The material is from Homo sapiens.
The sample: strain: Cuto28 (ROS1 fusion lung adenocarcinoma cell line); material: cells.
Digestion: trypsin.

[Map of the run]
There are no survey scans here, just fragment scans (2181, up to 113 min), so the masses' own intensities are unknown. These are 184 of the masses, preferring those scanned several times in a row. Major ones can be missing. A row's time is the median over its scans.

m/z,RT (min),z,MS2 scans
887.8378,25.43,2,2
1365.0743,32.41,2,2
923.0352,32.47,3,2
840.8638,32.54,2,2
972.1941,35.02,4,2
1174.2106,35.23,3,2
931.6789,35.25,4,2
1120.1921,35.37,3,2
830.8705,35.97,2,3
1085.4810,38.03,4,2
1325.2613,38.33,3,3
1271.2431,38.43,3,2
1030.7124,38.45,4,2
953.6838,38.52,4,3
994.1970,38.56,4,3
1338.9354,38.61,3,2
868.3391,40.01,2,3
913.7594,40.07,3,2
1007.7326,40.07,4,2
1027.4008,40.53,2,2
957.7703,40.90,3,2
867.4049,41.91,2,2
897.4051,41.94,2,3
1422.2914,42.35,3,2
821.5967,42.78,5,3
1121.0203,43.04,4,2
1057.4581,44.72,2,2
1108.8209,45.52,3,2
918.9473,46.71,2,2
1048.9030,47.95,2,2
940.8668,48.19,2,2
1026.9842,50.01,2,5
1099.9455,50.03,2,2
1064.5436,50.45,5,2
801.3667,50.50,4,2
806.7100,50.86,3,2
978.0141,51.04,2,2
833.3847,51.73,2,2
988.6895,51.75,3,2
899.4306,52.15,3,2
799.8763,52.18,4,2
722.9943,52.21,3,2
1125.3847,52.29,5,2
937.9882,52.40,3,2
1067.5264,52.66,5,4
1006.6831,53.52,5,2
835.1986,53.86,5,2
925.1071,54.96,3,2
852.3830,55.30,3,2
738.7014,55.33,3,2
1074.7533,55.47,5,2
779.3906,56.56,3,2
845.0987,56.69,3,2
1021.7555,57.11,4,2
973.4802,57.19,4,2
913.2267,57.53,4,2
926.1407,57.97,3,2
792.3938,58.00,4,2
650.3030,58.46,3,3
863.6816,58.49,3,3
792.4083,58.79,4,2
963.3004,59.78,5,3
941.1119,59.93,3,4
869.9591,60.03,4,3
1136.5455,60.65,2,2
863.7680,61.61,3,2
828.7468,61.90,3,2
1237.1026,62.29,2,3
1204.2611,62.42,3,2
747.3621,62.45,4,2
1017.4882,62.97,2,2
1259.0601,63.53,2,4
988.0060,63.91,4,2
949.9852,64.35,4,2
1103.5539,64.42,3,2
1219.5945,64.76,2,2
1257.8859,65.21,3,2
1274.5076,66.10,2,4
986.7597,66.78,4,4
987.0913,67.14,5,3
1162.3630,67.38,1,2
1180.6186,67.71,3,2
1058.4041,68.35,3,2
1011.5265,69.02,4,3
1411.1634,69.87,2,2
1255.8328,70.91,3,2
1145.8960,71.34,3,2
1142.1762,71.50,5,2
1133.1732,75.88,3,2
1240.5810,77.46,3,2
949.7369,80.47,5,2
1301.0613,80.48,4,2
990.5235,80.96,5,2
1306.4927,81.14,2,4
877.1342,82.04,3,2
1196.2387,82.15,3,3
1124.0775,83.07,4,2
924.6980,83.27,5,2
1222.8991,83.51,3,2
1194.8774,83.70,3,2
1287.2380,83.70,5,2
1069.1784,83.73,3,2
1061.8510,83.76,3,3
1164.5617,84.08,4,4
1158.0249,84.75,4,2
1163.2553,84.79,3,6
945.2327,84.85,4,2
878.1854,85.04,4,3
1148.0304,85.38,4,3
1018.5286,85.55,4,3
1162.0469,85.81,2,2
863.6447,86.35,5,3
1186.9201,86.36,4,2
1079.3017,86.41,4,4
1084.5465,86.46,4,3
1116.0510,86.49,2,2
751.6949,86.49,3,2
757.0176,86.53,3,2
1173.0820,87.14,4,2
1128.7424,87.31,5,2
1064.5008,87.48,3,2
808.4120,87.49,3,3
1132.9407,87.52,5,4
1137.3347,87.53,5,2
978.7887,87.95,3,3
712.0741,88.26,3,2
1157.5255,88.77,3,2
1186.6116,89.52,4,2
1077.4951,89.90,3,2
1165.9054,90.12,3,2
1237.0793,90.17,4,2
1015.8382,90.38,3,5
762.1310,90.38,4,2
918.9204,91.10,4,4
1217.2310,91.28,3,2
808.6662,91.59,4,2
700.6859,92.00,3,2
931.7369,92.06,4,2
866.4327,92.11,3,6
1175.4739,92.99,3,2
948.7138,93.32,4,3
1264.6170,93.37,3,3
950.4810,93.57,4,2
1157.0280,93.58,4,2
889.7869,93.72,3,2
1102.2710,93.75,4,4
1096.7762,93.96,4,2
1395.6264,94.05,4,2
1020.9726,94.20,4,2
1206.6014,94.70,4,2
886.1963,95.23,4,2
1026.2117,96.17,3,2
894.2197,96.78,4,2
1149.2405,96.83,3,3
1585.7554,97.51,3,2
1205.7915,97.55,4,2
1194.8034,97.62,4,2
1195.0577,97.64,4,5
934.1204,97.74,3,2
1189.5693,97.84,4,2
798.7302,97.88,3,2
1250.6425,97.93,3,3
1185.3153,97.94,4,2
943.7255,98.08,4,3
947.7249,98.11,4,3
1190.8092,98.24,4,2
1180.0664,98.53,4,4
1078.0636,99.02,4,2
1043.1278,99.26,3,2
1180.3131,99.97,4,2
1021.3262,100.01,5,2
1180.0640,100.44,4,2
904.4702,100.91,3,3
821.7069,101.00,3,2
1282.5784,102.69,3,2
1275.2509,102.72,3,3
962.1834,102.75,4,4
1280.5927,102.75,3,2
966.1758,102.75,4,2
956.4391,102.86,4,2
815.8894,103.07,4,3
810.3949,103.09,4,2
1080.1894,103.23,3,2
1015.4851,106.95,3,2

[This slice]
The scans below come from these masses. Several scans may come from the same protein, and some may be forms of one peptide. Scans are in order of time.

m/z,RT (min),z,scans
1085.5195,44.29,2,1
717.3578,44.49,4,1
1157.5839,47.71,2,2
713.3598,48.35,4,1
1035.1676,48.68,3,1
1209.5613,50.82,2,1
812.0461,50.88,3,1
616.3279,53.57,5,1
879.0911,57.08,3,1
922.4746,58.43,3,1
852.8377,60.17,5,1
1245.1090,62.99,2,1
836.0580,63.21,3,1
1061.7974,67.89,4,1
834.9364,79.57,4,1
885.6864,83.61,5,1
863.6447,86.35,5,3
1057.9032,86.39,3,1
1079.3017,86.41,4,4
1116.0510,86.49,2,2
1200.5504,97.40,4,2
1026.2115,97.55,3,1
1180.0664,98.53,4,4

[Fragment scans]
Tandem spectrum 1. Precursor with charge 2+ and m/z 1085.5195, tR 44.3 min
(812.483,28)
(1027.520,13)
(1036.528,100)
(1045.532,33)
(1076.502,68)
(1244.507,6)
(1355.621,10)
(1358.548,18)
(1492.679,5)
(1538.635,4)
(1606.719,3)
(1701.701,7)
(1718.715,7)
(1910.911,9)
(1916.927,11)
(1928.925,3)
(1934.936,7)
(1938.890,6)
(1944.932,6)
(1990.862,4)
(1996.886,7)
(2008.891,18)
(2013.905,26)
Fragment matches:
y4: 812.483
p-H3PO4++: 1036.528
p-H2O++: 1076.502
b7: 1244.507
y8: 1355.621
b8: 1358.548
y9: 1492.679
b10-H2O: 1538.635
y10: 1606.719
b11-H2O: 1701.701
ID: (+304.21)-MQNHGY(+79.97)ENPTYK(+304.21)
Estimated confidence: 0.90
Runners-up: -
Source protein: Amyloid beta precursor like protein 2 (APLP2, Q06481)

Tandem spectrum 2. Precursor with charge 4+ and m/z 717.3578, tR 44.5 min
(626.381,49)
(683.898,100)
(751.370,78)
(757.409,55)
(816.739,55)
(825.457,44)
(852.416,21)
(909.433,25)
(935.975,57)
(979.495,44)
Fragment matches:
b7++: 626.381
b8++: 683.898
y3: 751.370
b9++: 757.409
y4: 852.416
y5: 909.433
b12++: 935.975
b13++: 979.495
ID: (+304.21)-K(+304.21)TGVAGEDM(+15.99)QDNSGTY(+79.97)GK(+304.21)
Estimated confidence: 0.90
Runners-up: -
Source protein: Protein kinase C delta type (PRKCD, Q05655)

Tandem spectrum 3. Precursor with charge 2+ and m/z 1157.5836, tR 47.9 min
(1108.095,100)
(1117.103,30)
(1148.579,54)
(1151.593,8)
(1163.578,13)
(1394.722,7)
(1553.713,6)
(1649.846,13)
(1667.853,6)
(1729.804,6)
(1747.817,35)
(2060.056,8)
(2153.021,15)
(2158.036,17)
Fragment matches:
p-H2O++: 1148.579
b8: 1151.593
y6: 1163.578
b10: 1394.722
y10: 1553.713
y12-H2O: 1729.804
y12: 1747.817
ID: (+304.21)-YVPPSSTDRSPY(+79.97)EK(+304.21)
Estimated confidence: 0.90
Runners-up: -
Source protein: Mucin-1 (MUC1, P15941)

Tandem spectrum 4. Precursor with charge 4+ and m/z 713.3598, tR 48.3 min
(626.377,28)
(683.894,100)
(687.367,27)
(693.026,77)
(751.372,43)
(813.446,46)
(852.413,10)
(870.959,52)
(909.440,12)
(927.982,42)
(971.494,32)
Compared with scan 2, the neutral mass is about 15.99 Da lighter. Recurring here: that scan's b7++, b8++, y3, y4 and y5. Moved by the same mass, divided by the ion's charge: scan 2's b12++ to 927.982, b13++ to 971.494.
Fragment matches:
b7++: 626.377
b8++: 683.894
y3: 751.372
b10++: 813.446
y4: 852.413
b11++: 870.959
y5: 909.440
b12++: 927.982
b13++: 971.494
ID: (+304.21)-K(+304.21)TGVAGEDMQDNSGTY(+79.97)GK(+304.21)
Estimated confidence: 0.90
Runners-up: -
Source protein: Protein kinase C delta type (PRKCD, Q05655)

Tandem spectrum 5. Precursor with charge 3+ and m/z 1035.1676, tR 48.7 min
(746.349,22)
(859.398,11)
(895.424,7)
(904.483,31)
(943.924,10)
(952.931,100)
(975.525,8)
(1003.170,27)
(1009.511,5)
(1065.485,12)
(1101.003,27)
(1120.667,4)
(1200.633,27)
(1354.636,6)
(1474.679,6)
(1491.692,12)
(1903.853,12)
Fragment matches:
b9++: 746.349
b11++: 859.398
y4: 904.483
b13-NH3++: 943.924
y5: 975.525
y8: 1200.633
b8: 1354.636
b9-NH3: 1474.679
b9: 1491.692
b13: 1903.853
ID: (+304.21)-YC(+57.02)RPESQEHPEADPGAAPY(+79.97)LK(+304.21)
Estimated confidence: 0.90
Runners-up: -
Source protein: Isoform Del-701 of Signal transducer and activator of transcription 3 (STAT3, P40763-2)

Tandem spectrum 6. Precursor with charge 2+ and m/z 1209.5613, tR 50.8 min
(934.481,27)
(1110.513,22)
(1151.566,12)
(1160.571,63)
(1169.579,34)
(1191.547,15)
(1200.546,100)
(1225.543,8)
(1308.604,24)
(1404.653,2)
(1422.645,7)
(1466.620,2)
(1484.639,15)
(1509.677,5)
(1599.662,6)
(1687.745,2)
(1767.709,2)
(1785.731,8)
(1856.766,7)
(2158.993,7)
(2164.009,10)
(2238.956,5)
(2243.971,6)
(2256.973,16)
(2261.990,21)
Fragment matches:
b7: 934.481
y7: 1110.513
p-H3PO4++: 1160.571
p-H2O++: 1200.546
y8: 1225.543
b10: 1308.604
b11: 1422.645
y10-H2O: 1466.620
y10: 1484.639
b12: 1509.677
y11: 1599.662
y13-H2O: 1767.709
y13: 1785.731
y14: 1856.766
ID: (+304.21)-TGVAGEDMQDNSGTY(+79.97)GK(+304.21)
Estimated confidence: 0.99
Runners-up: -
Source protein: Protein kinase C delta type (PRKCD, Q05655)

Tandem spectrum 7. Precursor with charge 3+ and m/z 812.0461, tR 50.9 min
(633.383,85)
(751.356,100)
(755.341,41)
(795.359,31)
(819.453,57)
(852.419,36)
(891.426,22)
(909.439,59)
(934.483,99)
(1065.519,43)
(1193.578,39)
Fragment matches:
b4: 633.383
b6: 819.453
y4: 852.419
y5-H2O: 891.426
y5: 909.439
b7: 934.483
ID: (+304.21)-TGVAGEDM(+15.99)QDNSGTY(+79.97)GK(+304.21)
Estimated confidence: 0.90
Runners-up: -
Source protein: Protein kinase C delta type (PRKCD, Q05655)

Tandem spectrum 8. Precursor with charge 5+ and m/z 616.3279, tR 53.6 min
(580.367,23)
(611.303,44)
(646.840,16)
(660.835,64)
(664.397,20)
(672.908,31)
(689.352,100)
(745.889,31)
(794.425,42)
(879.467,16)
Fragment matches:
y4++: 580.367
b9++: 611.303
b10++: 660.835
y6-NH3++: 664.397
y6++: 672.908
b11++: 689.352
b12++: 745.889
y7++: 794.425
y9++: 879.467
ID: (+304.21)-RSDSASSEPVGIY(+79.97)QGFEK(+304.21)K(+304.21)
Estimated confidence: 0.90
Runners-up: -
Source protein: Protein kinase C delta type (PRKCD, Q05655)

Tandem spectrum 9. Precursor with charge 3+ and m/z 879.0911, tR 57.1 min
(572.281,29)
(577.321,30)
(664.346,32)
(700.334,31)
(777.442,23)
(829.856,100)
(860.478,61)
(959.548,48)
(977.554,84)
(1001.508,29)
Fragment matches:
y5: 572.281
b3: 577.321
b4: 664.346
y6: 700.334
b5: 777.442
y14++: 829.856
b6-H2O: 860.478
b7-H2O: 959.548
b7: 977.554
y9: 1001.508
ID: (+304.21)-SGQSLTVPESTY(+79.97)TSIQGDPQR
Estimated confidence: 0.70
Runners-up: (+304.21)-SGQSLTVPES(+79.97)TYTSIQGDPQR [0.10]; (+304.21)-SGQSLTVPEST(+79.97)YTSIQGDPQR [0.05]; anything else [0.15]
Same sequence; the site is what is uncertain.
Source protein: Phosphoprotein associated with glycosphingolipid-enriched microdomains 1 (PAG1, Q9NWQ8)

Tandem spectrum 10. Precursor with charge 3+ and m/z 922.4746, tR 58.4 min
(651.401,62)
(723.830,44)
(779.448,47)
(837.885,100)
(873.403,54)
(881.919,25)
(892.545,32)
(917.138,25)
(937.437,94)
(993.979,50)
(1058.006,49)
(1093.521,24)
Fragment matches:
y3: 651.401
b9++: 723.830
y4: 779.448
b11++: 837.885
b12++: 873.403
y5: 892.545
b13++: 937.437
b14++: 993.979
b15++: 1058.006
b16++: 1093.521
ID: (+304.21)-ARQY(+79.97)TSPEEIDAQLQAEK(+304.21)
Estimated confidence: 0.90
Runners-up: -
Source protein: 28 kDa heat- and acid-stable phosphoprotein (PDAP1, Q13442)

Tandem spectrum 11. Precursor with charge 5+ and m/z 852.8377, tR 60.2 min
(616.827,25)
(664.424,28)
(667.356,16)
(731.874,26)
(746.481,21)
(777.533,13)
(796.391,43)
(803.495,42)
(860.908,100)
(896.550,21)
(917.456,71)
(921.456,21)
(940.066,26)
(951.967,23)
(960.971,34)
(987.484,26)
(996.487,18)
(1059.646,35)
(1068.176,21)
Fragment matches:
b8++: 616.827
y3: 664.424
b9++: 667.356
b10++: 731.874
y8++: 746.481
b11++: 796.391
y9++: 803.495
b12++: 860.908
y11++: 896.550
b13++: 917.456
b5: 921.456
y12++: 940.066
b14-H2O++: 951.967
b14++: 960.971
b15-H2O++: 987.484
b15++: 996.487
y7: 1059.646
ID: (+304.21)-SREEDPTLTEEEISAM(+15.99)Y(+79.97)SSVNK(+304.21)PGQLVNK(+304.21)
Estimated confidence: 0.98
Runners-up: -
Source protein: Phosphoprotein associated with glycosphingolipid-enriched microdomains 1 (PAG1, Q9NWQ8)

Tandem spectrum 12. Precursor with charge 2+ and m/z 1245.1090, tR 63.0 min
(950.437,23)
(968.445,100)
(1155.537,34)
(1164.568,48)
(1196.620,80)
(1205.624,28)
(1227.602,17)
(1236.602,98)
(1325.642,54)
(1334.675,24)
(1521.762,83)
Fragment matches:
b7-H2O: 950.437
b7: 968.445
y6: 1155.537
b9: 1164.568
p-NH3++: 1236.602
y8: 1325.642
b11: 1334.675
y10: 1521.762
ID: (+304.21)-SDSASSEPVGIY(+79.97)QGFEK(+304.21)
Estimated confidence: 0.60
Runners-up: anything else [0.40]
Source protein: Protein kinase C delta type (PRKCD, Q05655), if the peptide is right

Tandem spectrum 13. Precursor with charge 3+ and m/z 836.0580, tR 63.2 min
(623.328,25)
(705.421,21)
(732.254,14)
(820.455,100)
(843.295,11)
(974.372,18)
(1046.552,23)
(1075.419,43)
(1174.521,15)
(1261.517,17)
Fragment matches:
b5: 820.455
y6-NH3: 843.295
y7: 974.372
b7: 1046.552
y8: 1075.419
y10: 1261.517
ID: (+304.21)-LVGMDPEQASVTNQNEY(+79.97)AR
Estimated confidence: 0.90
Runners-up: -
Source protein: Palmitoyltransferase ZDHHC20 (ZDHHC20, Q5W0Z9)

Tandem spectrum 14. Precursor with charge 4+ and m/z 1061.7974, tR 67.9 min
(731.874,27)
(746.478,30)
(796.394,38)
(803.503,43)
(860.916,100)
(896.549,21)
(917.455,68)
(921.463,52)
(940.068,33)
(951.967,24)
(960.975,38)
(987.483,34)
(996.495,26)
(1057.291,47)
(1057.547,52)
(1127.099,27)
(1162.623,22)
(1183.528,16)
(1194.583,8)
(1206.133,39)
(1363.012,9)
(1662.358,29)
Compared with scan 11, the neutral mass is about 15.99 Da lighter. Shared peaks include scan 11's b12++, b13++, b14++, b15++, y8++, y9++, y11++ and y12++.
Fragment matches:
b10++: 731.874
y8++: 746.478
b11++: 796.394
y9++: 803.503
b12++: 860.916
y11++: 896.549
b13++: 917.455
b5: 921.463
y12++: 940.068
b14-H2O++: 951.967
b14++: 960.975
b15-H2O++: 987.483
b15++: 996.495
p-H2O++++: 1057.291
p-NH3++++: 1057.547
y14++: 1127.099
y15++: 1162.623
b17++: 1183.528
y16++: 1206.133
y24++: 1662.358
ID: (+304.21)-SREEDPTLTEEEISAMY(+79.97)SSVNK(+304.21)PGQLVNK(+304.21)
Estimated confidence: 0.90
Runners-up: -
Source protein: Phosphoprotein associated with glycosphingolipid-enriched microdomains 1 (PAG1, Q9NWQ8)

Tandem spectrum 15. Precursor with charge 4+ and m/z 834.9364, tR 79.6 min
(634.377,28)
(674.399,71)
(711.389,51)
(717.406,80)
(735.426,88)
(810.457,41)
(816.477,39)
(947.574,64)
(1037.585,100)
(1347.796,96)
Fragment matches:
b3: 634.377
y6: 711.389
b4-H2O: 717.406
b4: 735.426
y7: 810.457
b5-H2O: 816.477
b6: 947.574
y10: 1037.585
ID: (+304.21)-EVTTVLQADSAEY(+79.97)AQPLVGGIVGTLHQR
Estimated confidence: 0.60
Runners-up: anything else [0.40]
Source protein: Discoidin, CUB and LCCL domain-containing protein 2 (DCBLD2, Q96PD2), if the peptide is right

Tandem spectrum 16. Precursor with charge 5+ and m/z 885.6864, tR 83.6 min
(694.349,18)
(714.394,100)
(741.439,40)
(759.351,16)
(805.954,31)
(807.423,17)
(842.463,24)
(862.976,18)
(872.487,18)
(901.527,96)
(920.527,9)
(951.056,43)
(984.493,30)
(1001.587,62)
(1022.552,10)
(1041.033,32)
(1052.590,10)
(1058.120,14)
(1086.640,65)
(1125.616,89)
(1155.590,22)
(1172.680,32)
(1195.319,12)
Fragment matches:
b4: 694.349
y6: 714.394
b8++: 741.439
b9++: 805.954
b5: 807.423
y7: 842.463
b10++: 862.976
y16++: 901.527
b6: 920.527
y17++: 951.056
b11++: 984.493
y18++: 1001.587
b12++: 1041.033
y9: 1052.590
y19++: 1058.120
y20++: 1086.640
b15++: 1155.590
y22++: 1172.680
ID: (+304.21)-SMGNLLEK(+304.21)ENY(+79.97)LTAGLTVGQVRPLVPLQPVTQNR
Estimated confidence: 0.90
Runners-up: -
Source protein: Plakophilin-2 (PKP2, Q99959)

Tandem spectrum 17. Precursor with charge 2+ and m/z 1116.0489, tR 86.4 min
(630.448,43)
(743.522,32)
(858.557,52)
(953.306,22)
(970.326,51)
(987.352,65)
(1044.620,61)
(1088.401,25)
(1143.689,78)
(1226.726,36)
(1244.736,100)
Fragment matches:
b3: 630.448
b5: 858.557
y8-NH3: 970.326
y8: 987.352
b7: 1044.620
y9: 1088.401
b8: 1143.689
b9-H2O: 1226.726
b9: 1244.736
ID: (+304.21)-VLLLDGEVTPY(+79.97)ANTNNN
Estimated confidence: 0.85
Runners-up: (+304.21)-VLLLDGEVTPYANT(+79.97)NNN [0.05]
Same sequence; the site is what is uncertain.
Source protein: Plasma membrane calcium-transporting ATPase 4 (ATP2B4, P23634)

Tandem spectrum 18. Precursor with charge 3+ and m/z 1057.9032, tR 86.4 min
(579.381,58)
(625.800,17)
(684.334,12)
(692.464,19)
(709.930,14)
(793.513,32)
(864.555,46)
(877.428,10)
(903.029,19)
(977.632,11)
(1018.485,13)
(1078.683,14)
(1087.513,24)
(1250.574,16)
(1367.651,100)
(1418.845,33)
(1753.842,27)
Fragment matches:
y2: 579.381
y3: 692.464
y11++: 709.930
y4: 793.513
y5: 864.555
y15++: 903.029
y6: 977.632
b7: 1018.485
y7: 1078.683
b8-H2O: 1087.513
b9-H2O: 1250.574
b10: 1367.651
y11: 1418.845
b14: 1753.842
ID: (+304.21)-TAGIY(+79.97)GASYVPFAAPATATIATLQK(+304.21)
Estimated confidence: 0.85
Runners-up: anything else [0.15]
Source protein: RNA-binding protein 47 (RBM47, A0AV96)

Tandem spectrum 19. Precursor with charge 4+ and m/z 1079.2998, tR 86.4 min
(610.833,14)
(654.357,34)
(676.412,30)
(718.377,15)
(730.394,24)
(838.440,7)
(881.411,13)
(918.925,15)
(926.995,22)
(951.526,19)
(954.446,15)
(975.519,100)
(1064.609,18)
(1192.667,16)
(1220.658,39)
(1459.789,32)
Fragment matches:
y12++: 610.833
b3: 654.357
y6: 676.412
y15++: 730.394
b5: 838.440
y19++: 926.995
b6: 951.526
y20++: 975.519
b7: 1064.609
b8: 1192.667
y12: 1220.658
y15: 1459.789
ID: (+304.21)-AFMPSILQNETY(+79.97)GALLSGSPPPAQPAAPSTTSAPPLPPR
Estimated confidence: 0.85
Runners-up: anything else [0.15]
Source protein: Arf-GAP with SH3 domain, ANK repeat and PH domain-containing protein 2 (ASAP2, O43150)

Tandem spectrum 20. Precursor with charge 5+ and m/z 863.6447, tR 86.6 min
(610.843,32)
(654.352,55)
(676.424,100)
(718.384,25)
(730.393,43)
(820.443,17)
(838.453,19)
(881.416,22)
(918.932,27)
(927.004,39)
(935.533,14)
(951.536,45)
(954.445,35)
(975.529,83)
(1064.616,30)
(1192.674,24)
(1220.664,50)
The same neutral mass as scan 19, in a different charge state and at about the same time. Recurring here: that scan's b7, b8, y6, y12, y12++, y15++, y19++ and y20++.
Fragment matches:
y12++: 610.843
b3: 654.352
y6: 676.424
y15++: 730.393
b5-H2O: 820.443
b5: 838.453
y19++: 927.004
y9: 935.533
b6: 951.536
y20++: 975.529
b7: 1064.616
b8: 1192.674
y12: 1220.664
ID: (+304.21)-AFMPSILQNETY(+79.97)GALLSGSPPPAQPAAPSTTSAPPLPPR
Estimated confidence: 0.85
Runners-up: anything else [0.15]
Source protein: Arf-GAP with SH3 domain, ANK repeat and PH domain-containing protein 2 (ASAP2, O43150)

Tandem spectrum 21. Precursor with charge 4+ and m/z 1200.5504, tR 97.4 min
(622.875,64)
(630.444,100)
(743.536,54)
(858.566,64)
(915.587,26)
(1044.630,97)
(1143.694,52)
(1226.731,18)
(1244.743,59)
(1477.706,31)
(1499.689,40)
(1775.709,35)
Fragment matches:
b4: 743.536
b5: 858.566
b6: 915.587
b7: 1044.630
b8: 1143.694
b9-H2O: 1226.731
b9: 1244.743
y14: 1477.706
ID: (+304.21)-VLLLDGEVTPY(+79.97)AN(+0.98)T(+79.97)NNNAVDC(+57.02)NQVQLPQSDSSLQSLETSV picked at isotope +1
Estimated confidence: 0.10
Runners-up: (+304.21)-VLLLDGEVTPY(+79.97)ANT(+79.97)N(+0.98)NNAVDC(+57.02)NQVQLPQSDSSLQSLETSV picked at isotope +1 [0.10]; (+304.21)-VLLLDGEVTPY(+79.97)ANT(+79.97)NN(+0.98)NAVDC(+57.02)NQVQLPQSDSSLQSLETSV picked at isotope +1 [0.10]; (+304.21)-VLLLDGEVTPY(+79.97)ANT(+79.97)NNNAVDC(+57.02)N(+0.98)QVQLPQSDSSLQSLETSV picked at isotope +1 [0.10]; anything else [0.60]
Source protein: Plasma membrane calcium-transporting ATPase 4 (ATP2B4, P23634), if the peptide is right

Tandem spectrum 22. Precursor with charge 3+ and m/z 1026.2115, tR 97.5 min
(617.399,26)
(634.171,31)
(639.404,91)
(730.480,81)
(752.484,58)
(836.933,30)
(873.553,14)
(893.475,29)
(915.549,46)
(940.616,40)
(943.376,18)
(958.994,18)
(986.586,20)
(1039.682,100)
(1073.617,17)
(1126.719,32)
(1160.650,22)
Fragment matches:
b3: 617.399
y3: 639.404
b4: 730.480
y4: 752.484
y5: 915.549
b6: 940.616
y6: 986.586
b7: 1039.682
y7: 1073.617
b8: 1126.719
y8: 1160.650
ID: (+304.21)-VVNLPLVSSTY(+79.97)DLMSSAYLSTK(+304.21)
Estimated confidence: 0.75
Runners-up: (+304.21)-VVNLPLVSS(+79.97)TYDLMSSAYLSTK(+304.21) [0.15]; (+304.21)-VVNLPLVSST(+79.97)YDLMSSAYLSTK(+304.21) [0.10]
Same sequence; the site is what is uncertain.
Source protein: Perilipin-2 (PLIN2, Q99541)

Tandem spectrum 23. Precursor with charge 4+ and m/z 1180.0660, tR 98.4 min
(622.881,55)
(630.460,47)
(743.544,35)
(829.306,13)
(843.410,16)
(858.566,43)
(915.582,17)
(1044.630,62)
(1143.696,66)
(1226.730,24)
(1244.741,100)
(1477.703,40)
Fragment matches:
b3: 630.460
b4: 743.544
b5: 858.566
b6: 915.582
b7: 1044.630
b8: 1143.696
b9-H2O: 1226.730
b9: 1244.741
y14: 1477.703
ID: (+304.21)-VLLLDGEVTPY(+79.97)ANTNNNAVDC(+57.02)NQVQLPQSDSSLQSLETSV
Estimated confidence: 0.30
Runners-up: (+304.21)-VLLLDGEVTPYANT(+79.97)NNNAVDC(+57.02)NQVQLPQSDSSLQSLETSV [0.20]; anything else [0.50]
Same sequence; the site is what is uncertain.
Source protein: Plasma membrane calcium-transporting ATPase 4 (ATP2B4, P23634), if the peptide is right

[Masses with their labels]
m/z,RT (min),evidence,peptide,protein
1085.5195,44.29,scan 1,(+304.21)-MQNHGY(+79.97)ENPTYK(+304.21),APLP2
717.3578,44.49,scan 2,(+304.21)-K(+304.21)TGVAGEDM(+15.99)QDNSGTY(+79.97)GK(+304.21),PRKCD
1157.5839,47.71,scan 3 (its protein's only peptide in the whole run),(+304.21)-YVPPSSTDRSPY(+79.97)EK(+304.21),MUC1 (rests on one peptide)
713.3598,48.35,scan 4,(+304.21)-K(+304.21)TGVAGEDMQDNSGTY(+79.97)GK(+304.21),PRKCD
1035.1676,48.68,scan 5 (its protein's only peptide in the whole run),(+304.21)-YC(+57.02)RPESQEHPEADPGAAPY(+79.97)LK(+304.21),STAT3 (rests on one peptide)
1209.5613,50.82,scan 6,(+304.21)-TGVAGEDMQDNSGTY(+79.97)GK(+304.21),PRKCD
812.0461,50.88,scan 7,(+304.21)-TGVAGEDM(+15.99)QDNSGTY(+79.97)GK(+304.21),PRKCD
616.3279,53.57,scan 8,(+304.21)-RSDSASSEPVGIY(+79.97)QGFEK(+304.21)K(+304.21),PRKCD
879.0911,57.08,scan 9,(+304.21)-SGQSLTVPESTY(+79.97)TSIQGDPQR (site uncertain),PAG1
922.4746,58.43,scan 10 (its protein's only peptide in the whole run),(+304.21)-ARQY(+79.97)TSPEEIDAQLQAEK(+304.21),PDAP1 (rests on one peptide)
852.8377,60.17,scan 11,(+304.21)-SREEDPTLTEEEISAM(+15.99)Y(+79.97)SSVNK(+304.21)PGQLVNK(+304.21),PAG1
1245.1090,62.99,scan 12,(+304.21)-SDSASSEPVGIY(+79.97)QGFEK(+304.21) (uncertain),"PRKCD, if the peptide is right"
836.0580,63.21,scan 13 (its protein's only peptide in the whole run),(+304.21)-LVGMDPEQASVTNQNEY(+79.97)AR,ZDHHC20 (rests on one peptide)
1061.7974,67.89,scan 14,(+304.21)-SREEDPTLTEEEISAMY(+79.97)SSVNK(+304.21)PGQLVNK(+304.21),PAG1
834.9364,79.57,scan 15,(+304.21)-EVTTVLQADSAEY(+79.97)AQPLVGGIVGTLHQR (uncertain),"DCBLD2, if the peptide is right"
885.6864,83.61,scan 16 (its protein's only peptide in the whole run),(+304.21)-SMGNLLEK(+304.21)ENY(+79.97)LTAGLTVGQVRPLVPLQPVTQNR,PKP2 (rests on one peptide)
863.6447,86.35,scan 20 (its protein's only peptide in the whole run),(+304.21)-AFMPSILQNETY(+79.97)GALLSGSPPPAQPAAPSTTSAPPLPPR,ASAP2 (rests on one peptide)
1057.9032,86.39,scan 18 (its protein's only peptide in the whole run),(+304.21)-TAGIY(+79.97)GASYVPFAAPATATIATLQK(+304.21),RBM47 (rests on one peptide)
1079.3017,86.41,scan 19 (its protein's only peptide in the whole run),(+304.21)-AFMPSILQNETY(+79.97)GALLSGSPPPAQPAAPSTTSAPPLPPR,ASAP2 (rests on one peptide)
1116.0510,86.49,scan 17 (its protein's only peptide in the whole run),(+304.21)-VLLLDGEVTPY(+79.97)ANTNNN (site uncertain),ATP2B4 (rests on one peptide)
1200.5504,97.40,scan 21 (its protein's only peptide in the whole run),(+304.21)-VLLLDGEVTPY(+79.97)AN(+0.98)T(+79.97)NNNAVDC(+57.02)NQVQLPQSDSSLQSLETSV picked at isotope +1 (only a guess),"ATP2B4, if the peptide is right (rests on one peptide)"
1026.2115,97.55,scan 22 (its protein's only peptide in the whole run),(+304.21)-VVNLPLVSSTY(+79.97)DLMSSAYLSTK(+304.21) (site uncertain),PLIN2 (rests on one peptide)
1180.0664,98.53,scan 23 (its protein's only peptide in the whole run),(+304.21)-VLLLDGEVTPY(+79.97)ANTNNNAVDC(+57.02)NQVQLPQSDSSLQSLETSV (only a guess),"ATP2B4, if the peptide is right (rests on one peptide)"

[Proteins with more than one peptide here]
- Scans 2, 4, 6, 7 and 8: 3 peptides of Protein kinase C delta type (PRKCD, Q05655). These scans cover residues 301-336 of its 676 residues. Scan 12 may belong here too.
- Scans 9, 11 and 14: 2 peptides of Phosphoprotein associated with glycosphingolipid-enriched microdomains 1 (PAG1, Q9NWQ8). These scans cover residues 301-350 of its 432 residues.